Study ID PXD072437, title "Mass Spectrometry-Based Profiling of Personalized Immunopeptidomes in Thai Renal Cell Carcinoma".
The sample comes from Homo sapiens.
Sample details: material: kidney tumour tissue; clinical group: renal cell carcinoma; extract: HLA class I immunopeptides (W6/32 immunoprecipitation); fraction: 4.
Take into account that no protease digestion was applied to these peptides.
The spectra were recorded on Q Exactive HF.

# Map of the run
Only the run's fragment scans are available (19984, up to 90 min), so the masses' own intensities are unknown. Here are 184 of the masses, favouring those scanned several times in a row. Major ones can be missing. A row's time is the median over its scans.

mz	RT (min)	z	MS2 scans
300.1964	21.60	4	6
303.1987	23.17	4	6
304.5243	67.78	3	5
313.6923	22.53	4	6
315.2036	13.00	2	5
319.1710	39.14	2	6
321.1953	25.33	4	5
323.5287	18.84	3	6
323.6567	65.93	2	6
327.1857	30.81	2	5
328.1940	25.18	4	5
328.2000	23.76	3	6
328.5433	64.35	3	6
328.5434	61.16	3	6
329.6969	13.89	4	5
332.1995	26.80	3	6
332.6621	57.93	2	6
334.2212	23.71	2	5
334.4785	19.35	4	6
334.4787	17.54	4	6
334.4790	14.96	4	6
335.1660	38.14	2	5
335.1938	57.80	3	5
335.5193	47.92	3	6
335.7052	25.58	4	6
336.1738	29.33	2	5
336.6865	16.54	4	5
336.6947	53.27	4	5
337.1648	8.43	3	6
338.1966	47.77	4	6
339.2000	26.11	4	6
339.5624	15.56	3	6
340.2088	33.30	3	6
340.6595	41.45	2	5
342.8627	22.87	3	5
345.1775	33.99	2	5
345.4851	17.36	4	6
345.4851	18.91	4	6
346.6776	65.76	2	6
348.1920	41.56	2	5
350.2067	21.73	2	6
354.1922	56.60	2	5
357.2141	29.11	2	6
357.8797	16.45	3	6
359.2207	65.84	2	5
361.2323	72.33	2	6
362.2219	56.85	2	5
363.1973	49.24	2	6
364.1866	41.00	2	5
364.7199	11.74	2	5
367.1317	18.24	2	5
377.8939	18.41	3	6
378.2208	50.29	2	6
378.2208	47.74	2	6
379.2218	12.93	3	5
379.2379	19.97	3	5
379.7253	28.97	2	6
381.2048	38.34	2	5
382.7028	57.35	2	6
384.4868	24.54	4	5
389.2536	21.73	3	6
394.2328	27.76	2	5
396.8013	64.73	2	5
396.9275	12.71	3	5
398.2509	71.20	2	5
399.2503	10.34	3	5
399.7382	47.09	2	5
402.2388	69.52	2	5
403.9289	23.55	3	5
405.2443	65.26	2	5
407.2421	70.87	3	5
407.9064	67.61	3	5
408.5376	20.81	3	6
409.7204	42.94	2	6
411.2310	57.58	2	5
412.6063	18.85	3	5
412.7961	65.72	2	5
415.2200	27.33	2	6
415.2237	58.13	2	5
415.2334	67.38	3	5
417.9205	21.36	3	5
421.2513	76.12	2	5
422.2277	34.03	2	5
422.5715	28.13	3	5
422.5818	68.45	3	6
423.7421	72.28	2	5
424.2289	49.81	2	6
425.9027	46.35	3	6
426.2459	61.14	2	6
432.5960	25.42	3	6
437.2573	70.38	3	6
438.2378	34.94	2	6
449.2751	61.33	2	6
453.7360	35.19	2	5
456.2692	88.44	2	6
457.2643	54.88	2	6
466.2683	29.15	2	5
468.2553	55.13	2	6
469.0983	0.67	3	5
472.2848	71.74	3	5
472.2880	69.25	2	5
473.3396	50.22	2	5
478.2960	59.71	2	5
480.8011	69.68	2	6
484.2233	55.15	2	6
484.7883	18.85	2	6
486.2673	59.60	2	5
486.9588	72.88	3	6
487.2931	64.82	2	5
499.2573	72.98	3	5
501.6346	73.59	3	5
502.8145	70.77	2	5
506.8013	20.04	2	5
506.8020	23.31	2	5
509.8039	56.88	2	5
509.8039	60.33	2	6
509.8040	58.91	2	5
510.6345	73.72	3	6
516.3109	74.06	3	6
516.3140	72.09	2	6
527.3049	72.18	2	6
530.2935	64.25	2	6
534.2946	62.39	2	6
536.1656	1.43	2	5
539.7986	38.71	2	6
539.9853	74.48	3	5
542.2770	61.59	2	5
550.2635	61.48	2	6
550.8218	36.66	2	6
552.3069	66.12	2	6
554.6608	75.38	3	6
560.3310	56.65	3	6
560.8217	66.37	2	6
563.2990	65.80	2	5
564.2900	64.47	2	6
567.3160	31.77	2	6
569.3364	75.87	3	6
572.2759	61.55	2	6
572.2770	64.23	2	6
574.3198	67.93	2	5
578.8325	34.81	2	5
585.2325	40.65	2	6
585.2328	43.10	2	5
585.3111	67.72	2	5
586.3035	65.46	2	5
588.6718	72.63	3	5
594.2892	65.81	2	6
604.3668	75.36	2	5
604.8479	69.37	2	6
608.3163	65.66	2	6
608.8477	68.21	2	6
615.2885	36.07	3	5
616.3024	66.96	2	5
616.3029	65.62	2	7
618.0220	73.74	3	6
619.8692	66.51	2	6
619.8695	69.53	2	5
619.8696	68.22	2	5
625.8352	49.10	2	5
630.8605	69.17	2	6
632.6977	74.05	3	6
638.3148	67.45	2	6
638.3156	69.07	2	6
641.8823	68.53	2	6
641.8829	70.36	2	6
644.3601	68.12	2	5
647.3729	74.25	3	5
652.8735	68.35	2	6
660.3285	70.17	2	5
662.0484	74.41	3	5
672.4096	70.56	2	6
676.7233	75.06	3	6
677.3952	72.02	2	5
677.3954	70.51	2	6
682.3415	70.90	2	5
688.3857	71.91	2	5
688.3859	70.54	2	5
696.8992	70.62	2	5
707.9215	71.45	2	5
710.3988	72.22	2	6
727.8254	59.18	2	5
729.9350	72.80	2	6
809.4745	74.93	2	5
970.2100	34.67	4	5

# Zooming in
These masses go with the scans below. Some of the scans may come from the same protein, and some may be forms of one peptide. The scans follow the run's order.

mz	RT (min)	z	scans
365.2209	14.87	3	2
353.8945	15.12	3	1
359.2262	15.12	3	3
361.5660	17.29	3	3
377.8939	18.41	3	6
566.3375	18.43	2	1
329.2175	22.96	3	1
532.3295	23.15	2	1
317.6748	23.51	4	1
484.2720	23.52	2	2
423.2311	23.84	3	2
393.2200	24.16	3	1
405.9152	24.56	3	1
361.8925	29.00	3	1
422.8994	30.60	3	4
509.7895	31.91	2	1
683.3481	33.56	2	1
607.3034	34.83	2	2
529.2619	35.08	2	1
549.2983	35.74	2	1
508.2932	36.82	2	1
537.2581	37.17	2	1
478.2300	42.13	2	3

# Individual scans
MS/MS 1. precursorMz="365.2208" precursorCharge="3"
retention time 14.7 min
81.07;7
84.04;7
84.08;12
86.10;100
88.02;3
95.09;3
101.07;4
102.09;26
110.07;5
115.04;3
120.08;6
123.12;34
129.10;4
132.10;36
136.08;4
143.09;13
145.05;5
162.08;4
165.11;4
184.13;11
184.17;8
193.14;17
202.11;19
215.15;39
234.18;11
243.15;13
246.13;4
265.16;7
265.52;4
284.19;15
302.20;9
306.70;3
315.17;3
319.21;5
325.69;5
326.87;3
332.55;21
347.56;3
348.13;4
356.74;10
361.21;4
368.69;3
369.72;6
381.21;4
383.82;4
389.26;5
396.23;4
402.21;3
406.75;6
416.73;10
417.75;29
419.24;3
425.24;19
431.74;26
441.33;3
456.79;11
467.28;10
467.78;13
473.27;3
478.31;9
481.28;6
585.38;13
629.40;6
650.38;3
Peak annotations:
132.10,y1
650.38,b5
325.69,b5++
361.21,b6++
425.24,b7++
396.23,y7-H2O++
416.73,b7-NH3++
473.27,b8-NH3++
84.04,immonium Q-NH3
84.08,immonium K-NH3
86.10,immonium L/I
101.07,immonium Q
110.07,immonium H
Plausible peptides:
1. KRHDIAQLI (prob. 95%)
From: Disintegrin and metalloproteinase domain-containing protein 28 (ADAM28, Q9UKQ2)

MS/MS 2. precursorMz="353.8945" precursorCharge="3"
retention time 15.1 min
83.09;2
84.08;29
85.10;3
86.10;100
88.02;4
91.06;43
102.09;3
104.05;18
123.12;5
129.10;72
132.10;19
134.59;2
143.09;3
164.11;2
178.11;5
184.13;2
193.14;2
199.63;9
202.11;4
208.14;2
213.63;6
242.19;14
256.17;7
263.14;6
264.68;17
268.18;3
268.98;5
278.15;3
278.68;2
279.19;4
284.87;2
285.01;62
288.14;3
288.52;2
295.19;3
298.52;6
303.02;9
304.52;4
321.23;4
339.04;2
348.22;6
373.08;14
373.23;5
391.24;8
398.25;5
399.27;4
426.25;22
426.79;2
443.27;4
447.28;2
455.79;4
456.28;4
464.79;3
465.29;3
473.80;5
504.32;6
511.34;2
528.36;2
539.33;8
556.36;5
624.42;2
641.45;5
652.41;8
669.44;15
Peak annotations:
132.10,y1
263.14,y2
391.24,y3
504.32,y4
443.27,b4
556.36,b5
278.68,b5++
669.44,b6
399.27,b7++
464.79,b8++
373.23,y3-H2O
268.18,b2-NH3
134.59,b2-NH3++
178.11,b3-NH3++
426.25,b4-NH3
213.63,b4-NH3++
539.33,b5-NH3
652.41,b6-NH3
455.79,b8-H2O++
456.28,b8-NH3++
528.36,a5
641.45,a6
348.22,p-NH3+++
242.19,internal LK
84.08,immonium K-NH3
86.10,immonium L/I
104.05,immonium M
Plausible peptides:
1. KRSAILKMI (prob. 99%)
From: Allograft inflammatory factor 1 (AIF1, P55008)

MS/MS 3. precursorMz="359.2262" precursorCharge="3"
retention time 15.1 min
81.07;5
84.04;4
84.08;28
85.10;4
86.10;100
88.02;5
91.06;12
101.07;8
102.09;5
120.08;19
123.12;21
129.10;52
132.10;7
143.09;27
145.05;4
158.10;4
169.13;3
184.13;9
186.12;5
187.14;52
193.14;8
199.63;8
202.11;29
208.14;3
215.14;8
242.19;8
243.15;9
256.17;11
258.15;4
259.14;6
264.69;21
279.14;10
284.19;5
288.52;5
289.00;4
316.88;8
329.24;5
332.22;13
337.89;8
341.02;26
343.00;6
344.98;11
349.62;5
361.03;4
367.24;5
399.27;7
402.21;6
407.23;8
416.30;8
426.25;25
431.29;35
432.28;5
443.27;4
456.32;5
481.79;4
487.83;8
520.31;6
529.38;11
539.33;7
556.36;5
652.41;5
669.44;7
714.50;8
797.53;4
Against scan 2, this peptide measures about 16.00 Da heavier. The peaks in common include that scan's b4, b5, b6, b7++ and y1. Shifted by that mass: that scan's y2 to 279.14, y3 to 407.23, y4 to 520.31.
Peak annotations:
132.10,y1
279.14,y2
407.23,y3
520.31,y4
443.27,b4
556.36,b5
669.44,b6
797.53,b7
399.27,b7++
215.14,y2-CH4SO
456.32,y4-CH4SO
426.25,b4-NH3
539.33,b5-NH3
652.41,b6-NH3
337.89,p-CH4SO+++
84.08,immonium K-NH3
86.10,immonium L/I
Plausible peptides:
1. KRSAILKM(+15.99)I (prob. 99%)
From: Allograft inflammatory factor 1 (AIF1, P55008)

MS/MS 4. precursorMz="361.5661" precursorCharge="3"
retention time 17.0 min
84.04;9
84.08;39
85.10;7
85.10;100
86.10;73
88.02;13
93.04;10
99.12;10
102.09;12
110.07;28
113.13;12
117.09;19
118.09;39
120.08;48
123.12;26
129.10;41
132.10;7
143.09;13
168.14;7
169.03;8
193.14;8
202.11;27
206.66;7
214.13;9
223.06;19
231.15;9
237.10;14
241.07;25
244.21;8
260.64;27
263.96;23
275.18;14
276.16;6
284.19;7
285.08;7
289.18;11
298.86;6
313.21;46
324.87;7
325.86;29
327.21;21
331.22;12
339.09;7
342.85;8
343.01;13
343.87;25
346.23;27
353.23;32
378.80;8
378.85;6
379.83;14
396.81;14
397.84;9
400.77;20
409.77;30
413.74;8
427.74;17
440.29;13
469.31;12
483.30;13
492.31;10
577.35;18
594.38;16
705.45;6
Peak annotations:
118.09,y1
214.13,b2
327.21,b3
440.29,b4
577.35,b5
289.18,b5++
705.45,b6
353.23,b6++
409.77,b7++
483.30,b8++
400.77,b7-H2O++
84.08,immonium K-NH3
86.10,immonium L/I
110.07,immonium H
120.08,immonium F
Plausible peptides:
1. GRIIHKLFV (prob. 99%)
From: Rab3 GTPase-activating protein catalytic subunit (RAB3GAP1, Q15042)

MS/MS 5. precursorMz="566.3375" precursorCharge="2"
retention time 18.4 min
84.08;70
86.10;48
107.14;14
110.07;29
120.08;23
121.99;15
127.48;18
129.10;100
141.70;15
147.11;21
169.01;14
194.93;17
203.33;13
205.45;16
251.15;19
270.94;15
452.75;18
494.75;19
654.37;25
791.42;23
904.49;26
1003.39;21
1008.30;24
Peak annotations:
147.11,y1
654.37,y5
791.42,y6
904.49,y7
452.75,y7++
129.10,y1-H2O
84.08,immonium K-NH3
86.10,immonium L/I
110.07,immonium H
120.08,immonium F
Plausible peptides:
1. KVLHFFNVK (prob. 99%)
From: Protein transport protein Sec24D (SEC24D, O94855)

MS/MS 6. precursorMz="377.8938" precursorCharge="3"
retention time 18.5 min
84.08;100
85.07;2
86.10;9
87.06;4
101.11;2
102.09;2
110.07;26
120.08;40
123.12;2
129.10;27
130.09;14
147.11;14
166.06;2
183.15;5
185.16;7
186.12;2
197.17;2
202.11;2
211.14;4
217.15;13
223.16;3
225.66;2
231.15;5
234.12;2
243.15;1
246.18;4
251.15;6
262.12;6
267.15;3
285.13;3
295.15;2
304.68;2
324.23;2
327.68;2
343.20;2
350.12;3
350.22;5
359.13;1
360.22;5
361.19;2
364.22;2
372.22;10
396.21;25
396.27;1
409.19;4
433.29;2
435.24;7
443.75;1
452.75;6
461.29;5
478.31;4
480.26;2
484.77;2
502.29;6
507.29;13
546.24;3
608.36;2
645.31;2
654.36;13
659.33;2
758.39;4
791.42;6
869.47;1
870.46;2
The same neutral mass as scan 5, at another charge and at about the same time. Shared peaks include that scan's y1, y5, y6 and y7++.
Peak annotations:
147.11,y1
246.18,y2
360.22,y3
507.29,y4
654.36,y5
327.68,y5++
791.42,y6
396.21,y6++
452.75,y7++
502.29,y8++
478.31,b4
443.75,b7++
129.10,y1-H2O
130.09,y1-NH3
343.20,y3-NH3
211.14,b2-NH3
324.23,b3-NH3
461.29,b4-NH3
231.15,b4-NH3++
608.36,b5-NH3
304.68,b5-NH3++
869.47,b7-NH3
435.24,b7-NH3++
484.77,b8-NH3++
101.11,a1
372.22,p-NH3+++
223.16,internal LH-CO
234.12,internal FN-CO
251.15,internal LH
262.12,internal FN
267.15,internal FF-CO
285.13,internal HF
295.15,internal FF
350.22,internal VLH
361.19,internal FNV
409.19,internal FFN
546.24,internal HFFN
84.08,immonium K-NH3
86.10,immonium L/I
87.06,immonium N
110.07,immonium H
120.08,immonium F
Plausible peptides:
1. KVLHFFNVK (prob. 99%)
From: Protein transport protein Sec24D (SEC24D, O94855)

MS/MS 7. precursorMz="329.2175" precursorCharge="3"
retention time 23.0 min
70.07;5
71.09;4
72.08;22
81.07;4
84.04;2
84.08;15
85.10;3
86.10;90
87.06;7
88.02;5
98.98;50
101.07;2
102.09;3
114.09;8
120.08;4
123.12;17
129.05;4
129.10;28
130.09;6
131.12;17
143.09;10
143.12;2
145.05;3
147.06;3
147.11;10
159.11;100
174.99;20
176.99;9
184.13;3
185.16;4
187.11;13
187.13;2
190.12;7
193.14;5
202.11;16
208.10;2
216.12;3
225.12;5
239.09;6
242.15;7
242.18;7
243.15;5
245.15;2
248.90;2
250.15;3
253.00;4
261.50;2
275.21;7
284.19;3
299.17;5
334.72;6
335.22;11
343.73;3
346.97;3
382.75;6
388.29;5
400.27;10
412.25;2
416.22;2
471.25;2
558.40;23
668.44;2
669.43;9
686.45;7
Peak annotations:
147.11,y1
275.21,y2
388.29,y3
558.40,y5
686.45,y6
343.73,y6++
400.27,y7++
187.11,b2
129.10,y1-H2O
130.09,y1-NH3
669.43,y6-NH3
335.22,y6-NH3++
159.11,a2
242.15,internal LQ
242.18,internal LK
299.17,internal LQG
412.25,internal LQGL
72.08,immonium V
84.04,immonium Q-NH3
84.08,immonium K-NH3
86.10,immonium L/I
101.07,immonium Q
Plausible peptides:
1. SVLQGLLKK (prob. 99%)
From: Zinc finger MIZ domain-containing protein 2 (ZMIZ2, Q8NF64) (or a close relative)

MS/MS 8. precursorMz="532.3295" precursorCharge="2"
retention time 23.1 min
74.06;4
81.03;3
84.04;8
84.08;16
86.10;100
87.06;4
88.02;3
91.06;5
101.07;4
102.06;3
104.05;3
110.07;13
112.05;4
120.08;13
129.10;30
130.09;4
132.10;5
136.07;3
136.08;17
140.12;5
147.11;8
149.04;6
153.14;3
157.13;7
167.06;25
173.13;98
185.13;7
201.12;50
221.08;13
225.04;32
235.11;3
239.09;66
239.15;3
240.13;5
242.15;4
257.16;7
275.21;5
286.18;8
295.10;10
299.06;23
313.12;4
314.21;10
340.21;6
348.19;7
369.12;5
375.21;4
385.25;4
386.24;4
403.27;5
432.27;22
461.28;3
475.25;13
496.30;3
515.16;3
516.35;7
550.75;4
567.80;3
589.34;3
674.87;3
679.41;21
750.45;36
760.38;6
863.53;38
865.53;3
Peak annotations:
147.11,y1
275.21,y2
403.27,y3
516.35,y4
679.41,y5
340.21,y5++
750.45,y6
863.53,y7
432.27,y7++
201.12,b2
314.21,b3
385.25,b4
129.10,y1-H2O
130.09,y1-NH3
386.24,y3-NH3
173.13,a2
157.13,internal IA-CO
185.13,internal IA
235.11,internal AY
242.15,internal LQ
257.16,internal QK
348.19,internal IAY
461.28,internal IIAY
84.04,immonium Q-NH3
84.08,immonium K-NH3
86.10,immonium L/I
101.07,immonium Q
136.08,immonium Y
Plausible peptides:
1. SIIAYLQKK (prob. 99%)
From: Coatomer subunit alpha (COPA, P53621)

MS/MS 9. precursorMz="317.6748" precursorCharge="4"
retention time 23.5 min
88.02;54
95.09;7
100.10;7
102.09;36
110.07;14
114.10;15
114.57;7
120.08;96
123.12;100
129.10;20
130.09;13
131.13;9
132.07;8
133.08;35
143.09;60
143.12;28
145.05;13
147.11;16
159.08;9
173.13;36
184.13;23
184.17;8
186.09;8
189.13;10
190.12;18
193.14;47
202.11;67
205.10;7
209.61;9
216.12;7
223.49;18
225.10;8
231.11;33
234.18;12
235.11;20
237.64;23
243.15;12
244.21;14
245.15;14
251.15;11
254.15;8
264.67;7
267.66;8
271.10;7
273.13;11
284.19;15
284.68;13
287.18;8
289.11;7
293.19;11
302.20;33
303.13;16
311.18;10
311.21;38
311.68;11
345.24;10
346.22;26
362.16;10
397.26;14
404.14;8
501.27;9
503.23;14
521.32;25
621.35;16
Peak annotations:
147.11,y1
397.26,y3
267.66,y4++
621.35,y5
311.18,y5++
159.08,b2
129.10,y1-H2O
130.09,y1-NH3
254.15,b3-H2O
110.07,immonium H
120.08,immonium F
Plausible peptides:
1. ASIDFLSHHLK (prob. 99%)
From: Insulin receptor substrate 2 (IRS2, Q9Y4H2)

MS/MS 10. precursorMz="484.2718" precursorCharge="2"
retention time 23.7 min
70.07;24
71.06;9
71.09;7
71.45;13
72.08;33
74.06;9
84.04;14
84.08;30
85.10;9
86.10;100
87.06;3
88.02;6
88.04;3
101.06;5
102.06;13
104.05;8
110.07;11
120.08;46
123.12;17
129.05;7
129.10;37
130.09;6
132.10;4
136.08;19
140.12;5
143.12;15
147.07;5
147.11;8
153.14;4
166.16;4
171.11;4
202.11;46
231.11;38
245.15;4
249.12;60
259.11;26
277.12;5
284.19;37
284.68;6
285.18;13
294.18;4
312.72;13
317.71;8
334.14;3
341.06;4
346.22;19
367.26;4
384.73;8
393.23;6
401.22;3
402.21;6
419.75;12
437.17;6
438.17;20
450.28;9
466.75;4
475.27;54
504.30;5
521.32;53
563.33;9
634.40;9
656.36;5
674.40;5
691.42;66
Peak annotations:
147.11,y1
294.18,y2
450.28,y3
521.32,y4
634.40,y5
317.71,y5++
691.42,y6
346.22,y6++
419.75,y7++
277.12,b2
334.14,b3
129.10,y1-H2O
130.09,y1-NH3
504.30,y4-NH3
674.40,y6-NH3
259.11,b2-H2O
656.36,b6-H2O
402.21,b7-H2O++
102.06,a1
249.12,a2
475.27,p-H2O++
143.12,internal GL-CO
171.11,internal GL
84.04,immonium E-H2O
84.08,immonium K-NH3
86.10,immonium L/I
120.08,immonium F
Plausible peptides:
1. EFGLARFK (prob. 99%)
From: PRELI domain-containing protein 1, mitochondrial (PRELID1, Q9Y255)

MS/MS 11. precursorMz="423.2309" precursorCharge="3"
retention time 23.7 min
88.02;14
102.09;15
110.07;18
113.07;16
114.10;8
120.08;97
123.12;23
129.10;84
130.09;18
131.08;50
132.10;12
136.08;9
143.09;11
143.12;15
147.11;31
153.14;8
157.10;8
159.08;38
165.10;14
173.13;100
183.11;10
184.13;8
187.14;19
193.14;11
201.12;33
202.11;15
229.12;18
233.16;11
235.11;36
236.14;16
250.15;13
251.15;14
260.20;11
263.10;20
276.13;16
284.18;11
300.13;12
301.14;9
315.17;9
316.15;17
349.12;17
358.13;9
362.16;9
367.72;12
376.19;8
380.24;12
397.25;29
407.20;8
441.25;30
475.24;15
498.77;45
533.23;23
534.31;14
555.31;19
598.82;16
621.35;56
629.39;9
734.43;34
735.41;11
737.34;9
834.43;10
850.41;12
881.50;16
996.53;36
The same neutral mass as scan 9, at another charge and at about the same time. Recurring here: scan 9's b2, y1, y3 and y5.
Peak annotations:
147.11,y1
260.20,y2
397.25,y3
534.31,y4
621.35,y5
734.43,y6
367.72,y6++
881.50,y7
441.25,y7++
996.53,y8
498.77,y8++
555.31,y9++
598.82,y10++
159.08,b2
129.10,y1-H2O
130.09,y1-NH3
131.08,a2
173.13,internal SI-CO
183.11,internal SI-H2O
201.12,internal SI
229.12,internal ID
235.11,internal DF-CO
251.15,internal HL
263.10,internal DF
316.15,internal SID
362.16,internal SHH
376.19,internal IDF
475.24,internal LSHH
110.07,immonium H
120.08,immonium F
Plausible peptides:
1. ASIDFLSHHLK (prob. 99%)
From: Insulin receptor substrate 2 (IRS2, Q9Y4H2)

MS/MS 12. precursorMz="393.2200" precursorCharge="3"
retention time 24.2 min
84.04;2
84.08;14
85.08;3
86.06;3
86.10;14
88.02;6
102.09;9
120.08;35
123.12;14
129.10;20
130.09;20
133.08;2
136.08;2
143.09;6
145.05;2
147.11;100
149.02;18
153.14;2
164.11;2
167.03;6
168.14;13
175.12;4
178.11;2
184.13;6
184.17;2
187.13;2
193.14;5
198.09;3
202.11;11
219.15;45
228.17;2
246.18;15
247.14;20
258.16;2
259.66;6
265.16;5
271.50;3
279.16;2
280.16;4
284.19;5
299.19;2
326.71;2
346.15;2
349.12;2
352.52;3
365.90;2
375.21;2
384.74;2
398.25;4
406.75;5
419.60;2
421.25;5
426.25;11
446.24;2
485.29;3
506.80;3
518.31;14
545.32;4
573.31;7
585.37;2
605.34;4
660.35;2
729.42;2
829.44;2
Peak annotations:
175.12,y1
421.25,y3
518.31,y4
259.66,y4++
605.34,y5
258.16,b2
178.11,b3++
426.25,b4
573.31,b5
660.35,b6
398.25,a4
545.32,a5
120.08,immonium F
Plausible peptides:
1. RTPAFSPFVR (prob. 99%)
From: Retinoic acid-induced protein 1 (RAI1, Q7Z5J4)

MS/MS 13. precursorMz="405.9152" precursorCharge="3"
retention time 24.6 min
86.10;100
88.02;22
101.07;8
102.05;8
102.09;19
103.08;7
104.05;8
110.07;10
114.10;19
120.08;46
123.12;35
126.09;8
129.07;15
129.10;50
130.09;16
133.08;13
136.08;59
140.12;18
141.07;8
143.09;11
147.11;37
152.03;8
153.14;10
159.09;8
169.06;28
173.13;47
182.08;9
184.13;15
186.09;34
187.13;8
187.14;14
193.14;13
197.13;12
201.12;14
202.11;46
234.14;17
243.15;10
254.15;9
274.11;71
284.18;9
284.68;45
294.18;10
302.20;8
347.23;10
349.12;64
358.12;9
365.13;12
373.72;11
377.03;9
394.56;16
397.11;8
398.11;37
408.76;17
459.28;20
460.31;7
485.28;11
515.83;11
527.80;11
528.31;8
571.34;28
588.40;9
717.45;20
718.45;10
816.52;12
Peak annotations:
147.11,y1
234.14,y2
347.23,y3
460.31,y4
588.40,y5
717.45,y6
816.52,y7
408.76,y7++
459.28,y8++
515.83,y9++
186.09,b2
129.10,y1-H2O
130.09,y1-NH3
571.34,y10-NH3++
169.06,b2-NH3
86.10,immonium L/I
101.07,immonium Q
102.05,immonium E
Plausible peptides:
1. GQLTVEKLISK (prob. 99%)
From: Stabilin-1 (STAB1, Q9NY15)

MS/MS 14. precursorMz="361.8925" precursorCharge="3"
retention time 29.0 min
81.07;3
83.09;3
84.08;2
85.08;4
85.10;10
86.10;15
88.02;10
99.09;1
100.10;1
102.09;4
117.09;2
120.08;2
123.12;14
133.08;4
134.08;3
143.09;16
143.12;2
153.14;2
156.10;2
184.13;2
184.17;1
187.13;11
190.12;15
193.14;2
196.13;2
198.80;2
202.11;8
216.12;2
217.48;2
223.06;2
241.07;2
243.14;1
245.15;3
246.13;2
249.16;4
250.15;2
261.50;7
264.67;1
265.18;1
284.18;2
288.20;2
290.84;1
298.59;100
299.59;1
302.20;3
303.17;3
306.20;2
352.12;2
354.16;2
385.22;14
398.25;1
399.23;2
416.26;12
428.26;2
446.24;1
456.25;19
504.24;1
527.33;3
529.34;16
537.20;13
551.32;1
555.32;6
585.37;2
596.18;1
Peak annotations:
288.20,y2
529.34,y4
265.18,y4++
385.22,b3
456.25,b4
555.32,b5
398.25,y3-H2O
399.23,y3-NH3
306.20,y5-NH3++
428.26,a4
527.33,a5
86.10,immonium L/I
Plausible peptides:
1. RLDAVLQRI (prob. 99%)
From: Protein PML (PML, P29590)

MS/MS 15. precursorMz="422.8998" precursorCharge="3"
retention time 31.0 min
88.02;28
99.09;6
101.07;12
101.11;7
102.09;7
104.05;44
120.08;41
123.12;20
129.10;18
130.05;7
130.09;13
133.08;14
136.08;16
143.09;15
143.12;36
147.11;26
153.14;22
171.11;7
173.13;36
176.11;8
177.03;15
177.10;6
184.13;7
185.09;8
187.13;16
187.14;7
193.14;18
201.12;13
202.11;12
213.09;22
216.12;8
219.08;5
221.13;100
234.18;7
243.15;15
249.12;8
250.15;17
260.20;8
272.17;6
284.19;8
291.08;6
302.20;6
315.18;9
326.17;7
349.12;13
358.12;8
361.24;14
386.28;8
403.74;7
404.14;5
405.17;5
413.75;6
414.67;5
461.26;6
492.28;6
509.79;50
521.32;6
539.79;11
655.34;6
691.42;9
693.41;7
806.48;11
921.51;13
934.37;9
Peak annotations:
147.11,y1
693.41,y5
806.48,y6
403.74,y6++
921.51,y7
461.26,y7++
509.79,y8++
249.12,b2
129.10,y1-H2O
130.09,y1-NH3
221.13,a2
326.17,internal PDI
101.11,immonium K
120.08,immonium F
136.08,immonium Y
Plausible peptides:
1. TFPDIIRNYK (prob. 99%)
From: Signal transducer and activator of transcription 1-alpha/beta (STAT1, P42224)

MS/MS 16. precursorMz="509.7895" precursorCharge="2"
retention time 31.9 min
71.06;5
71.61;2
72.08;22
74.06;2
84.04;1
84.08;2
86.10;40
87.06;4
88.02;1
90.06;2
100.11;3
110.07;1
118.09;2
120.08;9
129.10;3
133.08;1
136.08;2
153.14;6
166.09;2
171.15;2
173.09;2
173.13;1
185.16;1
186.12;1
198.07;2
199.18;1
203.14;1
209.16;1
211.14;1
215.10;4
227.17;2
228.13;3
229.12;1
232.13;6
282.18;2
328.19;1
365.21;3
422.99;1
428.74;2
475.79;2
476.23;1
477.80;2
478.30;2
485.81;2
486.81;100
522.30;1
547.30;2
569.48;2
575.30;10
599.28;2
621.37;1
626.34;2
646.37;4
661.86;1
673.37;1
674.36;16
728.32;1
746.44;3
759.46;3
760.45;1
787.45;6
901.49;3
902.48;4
Peak annotations:
118.09,y1
232.13,y2
575.30,b5
674.36,b6
787.45,b7
901.49,b8
215.10,y2-NH3
328.19,y3-NH3
547.30,a5
646.37,a6
72.08,immonium V
74.06,immonium T
86.10,immonium L/I
87.06,immonium N
Plausible peptides:
1. RTSMVVLNV (prob. 98%)
From: Supervillin (SVIL, O95425)

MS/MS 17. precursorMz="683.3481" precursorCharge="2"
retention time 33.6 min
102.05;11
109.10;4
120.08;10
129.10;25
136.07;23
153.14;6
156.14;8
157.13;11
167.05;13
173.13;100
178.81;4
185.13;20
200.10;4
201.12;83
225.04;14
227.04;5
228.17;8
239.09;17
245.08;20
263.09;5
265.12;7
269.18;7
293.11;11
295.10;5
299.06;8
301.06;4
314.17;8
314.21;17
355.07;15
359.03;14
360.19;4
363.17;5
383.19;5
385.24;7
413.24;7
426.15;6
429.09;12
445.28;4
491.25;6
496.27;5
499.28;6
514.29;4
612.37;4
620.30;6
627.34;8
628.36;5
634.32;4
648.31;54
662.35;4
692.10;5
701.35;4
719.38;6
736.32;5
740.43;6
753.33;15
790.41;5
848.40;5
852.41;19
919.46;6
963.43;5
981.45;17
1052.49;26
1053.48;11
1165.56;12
Peak annotations:
263.09,y2
426.15,y3
753.33,y6
852.41,y7
981.45,y8
1052.49,y9
1165.56,y10
201.12,b2
314.21,b3
385.24,b4
514.29,b5
245.08,y2-H2O
736.32,y6-NH3
963.43,y8-H2O
496.27,b5-H2O
173.13,a2
157.13,internal IA-CO
185.13,internal IA
200.10,internal AQ
228.17,internal VK
265.12,internal YE-CO
293.11,internal YE
314.17,internal IAE
413.24,internal IAEV
102.05,immonium E
136.07,immonium Y
Plausible peptides:
1. SIIAEVKAQYED (prob. 99%)
From: Keratin, type II cytoskeletal 1 (KRT1, P04264) (or a close relative), a common contaminant

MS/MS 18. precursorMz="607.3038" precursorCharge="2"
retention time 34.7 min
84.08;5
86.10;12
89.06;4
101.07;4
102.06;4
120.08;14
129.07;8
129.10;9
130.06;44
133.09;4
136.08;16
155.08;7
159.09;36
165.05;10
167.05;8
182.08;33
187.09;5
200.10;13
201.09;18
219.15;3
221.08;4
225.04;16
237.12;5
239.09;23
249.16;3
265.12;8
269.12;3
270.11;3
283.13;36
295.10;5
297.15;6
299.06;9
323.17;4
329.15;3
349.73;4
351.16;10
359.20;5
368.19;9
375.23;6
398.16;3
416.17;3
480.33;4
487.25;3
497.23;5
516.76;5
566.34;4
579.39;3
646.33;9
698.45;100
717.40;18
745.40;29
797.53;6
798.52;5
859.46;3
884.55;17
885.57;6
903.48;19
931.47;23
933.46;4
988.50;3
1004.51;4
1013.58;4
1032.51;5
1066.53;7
Peak annotations:
182.08,y1
283.13,y2
1066.53,y8
646.33,b5
745.40,b6
931.47,b7
1032.51,b8
516.76,b8++
265.12,y2-H2O
219.15,a2
717.40,a6
903.48,a7
102.06,immonium E
120.08,immonium F
136.08,immonium Y
159.09,immonium W
Plausible peptides:
1. FVRENVWTY (prob. 99%)
From: Protein lifeguard 1 (GRINA, Q7Z429)

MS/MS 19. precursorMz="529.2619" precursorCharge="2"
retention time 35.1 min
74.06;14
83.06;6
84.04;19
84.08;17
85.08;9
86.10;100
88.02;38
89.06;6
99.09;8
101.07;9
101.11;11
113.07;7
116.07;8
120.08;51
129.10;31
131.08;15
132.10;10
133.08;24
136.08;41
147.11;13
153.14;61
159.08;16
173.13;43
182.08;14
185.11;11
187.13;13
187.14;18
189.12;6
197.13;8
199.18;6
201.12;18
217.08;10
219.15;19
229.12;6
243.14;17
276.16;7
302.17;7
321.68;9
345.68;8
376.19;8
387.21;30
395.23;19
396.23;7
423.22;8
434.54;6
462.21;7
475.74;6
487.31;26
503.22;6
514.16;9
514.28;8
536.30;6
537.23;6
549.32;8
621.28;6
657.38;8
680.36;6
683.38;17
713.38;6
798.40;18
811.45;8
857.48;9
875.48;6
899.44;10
Peak annotations:
147.11,y1
276.16,y2
423.22,y3
536.30,y4
683.38,y5
798.40,y6
899.44,y7
159.08,b2
129.10,y1-H2O
131.08,a2
376.19,internal DFL
74.06,immonium T
84.04,immonium E-H2O
84.08,immonium K-NH3
86.10,immonium L/I
101.11,immonium K
120.08,immonium F
Plausible peptides:
1. ASTDFLFEK (prob. 99%)
From: Bifunctional heparan sulfate N-deacetylase/N-sulfotransferase 2 (NDST2, P52849)

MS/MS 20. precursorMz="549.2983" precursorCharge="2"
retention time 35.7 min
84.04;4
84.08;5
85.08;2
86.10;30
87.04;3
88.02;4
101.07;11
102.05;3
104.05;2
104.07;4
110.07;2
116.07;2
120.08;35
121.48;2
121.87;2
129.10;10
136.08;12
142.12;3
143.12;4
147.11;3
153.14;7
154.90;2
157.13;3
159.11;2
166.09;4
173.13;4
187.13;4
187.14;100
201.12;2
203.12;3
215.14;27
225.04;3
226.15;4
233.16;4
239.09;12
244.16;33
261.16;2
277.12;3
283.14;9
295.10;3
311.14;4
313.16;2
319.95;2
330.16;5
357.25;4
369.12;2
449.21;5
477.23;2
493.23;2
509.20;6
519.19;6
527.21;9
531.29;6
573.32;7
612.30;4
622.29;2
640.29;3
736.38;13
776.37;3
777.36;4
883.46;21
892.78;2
Peak annotations:
147.11,y1
244.16,y2
357.25,y3
573.32,y5
736.38,y6
883.46,y7
215.14,b2
612.30,b5
129.10,y1-H2O
226.15,y2-H2O
187.14,a2
233.16,internal LF-CO
261.16,internal LF
283.14,internal FY-CO
311.14,internal FY
330.16,internal SEI
493.23,internal YSEI
527.21,internal FYSE
84.04,immonium E-H2O
84.08,immonium K-NH3
86.10,immonium L/I
102.05,immonium E
120.08,immonium F
136.08,immonium Y
Plausible peptides:
1. TLFYSEIPK (prob. 99%)
From: Dipeptidyl peptidase 8 (DPP8, Q6V1X1)

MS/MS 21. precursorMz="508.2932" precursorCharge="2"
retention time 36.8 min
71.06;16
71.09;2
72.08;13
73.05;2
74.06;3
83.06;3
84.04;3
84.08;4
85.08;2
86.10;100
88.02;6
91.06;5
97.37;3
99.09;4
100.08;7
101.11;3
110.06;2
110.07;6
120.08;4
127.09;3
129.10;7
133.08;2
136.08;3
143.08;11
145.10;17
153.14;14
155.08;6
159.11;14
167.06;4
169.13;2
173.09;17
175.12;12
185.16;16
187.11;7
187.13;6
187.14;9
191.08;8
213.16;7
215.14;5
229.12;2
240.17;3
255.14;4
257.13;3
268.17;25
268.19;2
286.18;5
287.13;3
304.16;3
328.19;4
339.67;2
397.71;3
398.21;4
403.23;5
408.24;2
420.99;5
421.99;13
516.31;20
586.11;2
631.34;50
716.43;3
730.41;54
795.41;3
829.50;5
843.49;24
Peak annotations:
175.12,y1
304.16,y2
403.23,y3
516.31,y4
631.34,y5
730.41,y6
843.49,y7
173.09,b2
286.18,b3
287.13,y2-NH3
155.08,b2-H2O
268.17,b3-H2O
145.10,a2
185.16,internal IV-CO
187.14,internal TI-CO
213.16,internal IV
215.14,internal TI
229.12,internal DL
328.19,internal IVD
72.08,immonium V
74.06,immonium T
84.04,immonium E-H2O
86.10,immonium L/I
Plausible peptides:
1. ATIVDLVER (prob. 99%)
From: Unconventional myosin-Ig (MYO1G, B0I1T2)

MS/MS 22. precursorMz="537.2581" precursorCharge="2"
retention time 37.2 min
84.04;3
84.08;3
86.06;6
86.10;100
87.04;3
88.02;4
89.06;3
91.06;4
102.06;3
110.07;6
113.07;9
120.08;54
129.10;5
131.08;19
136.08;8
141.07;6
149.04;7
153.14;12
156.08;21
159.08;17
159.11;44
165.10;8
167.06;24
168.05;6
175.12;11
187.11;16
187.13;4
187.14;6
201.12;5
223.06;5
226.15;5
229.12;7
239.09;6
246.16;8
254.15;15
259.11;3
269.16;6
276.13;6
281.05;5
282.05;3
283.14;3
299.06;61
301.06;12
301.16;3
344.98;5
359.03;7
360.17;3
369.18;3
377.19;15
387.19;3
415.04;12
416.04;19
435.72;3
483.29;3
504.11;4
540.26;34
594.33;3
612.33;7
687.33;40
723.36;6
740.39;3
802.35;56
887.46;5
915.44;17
Peak annotations:
175.12,y1
246.16,y2
377.19,y3
540.26,y4
687.33,y5
802.35,y6
915.44,y7
159.08,b2
387.19,b4
360.17,y3-NH3
141.07,b2-H2O
254.15,b3-H2O
369.18,b4-H2O
131.08,a2
201.12,internal LD-CO
229.12,internal LD
86.10,immonium L/I
120.08,immonium F
136.08,immonium Y
Plausible peptides:
1. GTLDFYMAR (prob. 99%)
From: SWI/SNF-related matrix-associated actin-dependent regulator of chromatin subfamily E member 1-related (HMG20B, Q9P0W2)

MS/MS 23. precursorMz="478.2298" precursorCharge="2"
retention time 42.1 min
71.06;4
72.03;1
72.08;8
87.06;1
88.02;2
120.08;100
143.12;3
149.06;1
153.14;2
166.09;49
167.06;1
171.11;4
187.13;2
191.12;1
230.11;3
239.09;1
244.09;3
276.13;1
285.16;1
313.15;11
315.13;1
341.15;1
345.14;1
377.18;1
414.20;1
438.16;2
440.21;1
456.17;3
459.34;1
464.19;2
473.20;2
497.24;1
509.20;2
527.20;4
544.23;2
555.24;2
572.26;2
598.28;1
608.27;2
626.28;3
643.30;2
Peak annotations:
166.09,y1
313.15,y2
171.11,b2
285.16,b3
414.20,b4
572.26,b6
643.30,b7
497.24,b5-H2O
555.24,b6-NH3
626.28,b7-NH3
143.12,a2
230.11,internal TGA
244.09,internal NE
276.13,internal GAF
315.13,internal ANE
345.14,internal NET
377.18,internal TGAF
72.08,immonium V
87.06,immonium N
120.08,immonium F
Plausible peptides:
1. VANETGAFF (prob. 98%)
From: Transitional endoplasmic reticulum ATPase (VCP, P55072)

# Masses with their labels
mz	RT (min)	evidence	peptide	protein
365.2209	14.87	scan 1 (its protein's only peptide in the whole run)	KRHDIAQLI	ADAM28 (rests on one peptide)
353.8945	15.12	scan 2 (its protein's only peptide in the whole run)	KRSAILKMI	AIF1 (rests on one peptide)
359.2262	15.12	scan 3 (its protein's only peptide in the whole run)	KRSAILKM(+15.99)I	AIF1 (rests on one peptide)
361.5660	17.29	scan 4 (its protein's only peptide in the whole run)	GRIIHKLFV	RAB3GAP1 (rests on one peptide)
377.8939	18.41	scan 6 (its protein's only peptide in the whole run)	KVLHFFNVK	SEC24D (rests on one peptide)
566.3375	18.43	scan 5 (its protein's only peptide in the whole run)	KVLHFFNVK	SEC24D (rests on one peptide)
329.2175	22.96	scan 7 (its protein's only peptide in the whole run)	SVLQGLLKK	ZMIZ2 (or a close relative) (rests on one peptide)
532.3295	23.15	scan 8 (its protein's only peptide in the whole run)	SIIAYLQKK	COPA (rests on one peptide)
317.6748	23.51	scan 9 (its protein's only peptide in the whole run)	ASIDFLSHHLK	IRS2 (rests on one peptide)
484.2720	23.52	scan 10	EFGLARFK	PRELID1
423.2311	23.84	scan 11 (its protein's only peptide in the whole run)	ASIDFLSHHLK	IRS2 (rests on one peptide)
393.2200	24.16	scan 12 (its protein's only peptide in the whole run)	RTPAFSPFVR	RAI1 (rests on one peptide)
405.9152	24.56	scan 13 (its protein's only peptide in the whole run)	GQLTVEKLISK	STAB1 (rests on one peptide)
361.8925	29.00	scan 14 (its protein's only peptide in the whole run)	RLDAVLQRI	PML (rests on one peptide)
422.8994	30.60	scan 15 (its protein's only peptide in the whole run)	TFPDIIRNYK	STAT1 (rests on one peptide)
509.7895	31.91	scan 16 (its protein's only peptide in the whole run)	RTSMVVLNV	SVIL (rests on one peptide)
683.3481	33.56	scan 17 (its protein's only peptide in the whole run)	SIIAEVKAQYED	KRT1 (or a close relative), a contaminant (rests on one peptide)
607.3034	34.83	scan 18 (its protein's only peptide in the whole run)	FVRENVWTY	GRINA (rests on one peptide)
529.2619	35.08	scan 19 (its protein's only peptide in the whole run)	ASTDFLFEK	NDST2 (rests on one peptide)
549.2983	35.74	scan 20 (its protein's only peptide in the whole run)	TLFYSEIPK	DPP8 (rests on one peptide)
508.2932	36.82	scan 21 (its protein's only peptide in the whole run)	ATIVDLVER	MYO1G (rests on one peptide)
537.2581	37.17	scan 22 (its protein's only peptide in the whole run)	GTLDFYMAR	HMG20B (rests on one peptide)
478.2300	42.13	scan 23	VANETGAFF	VCP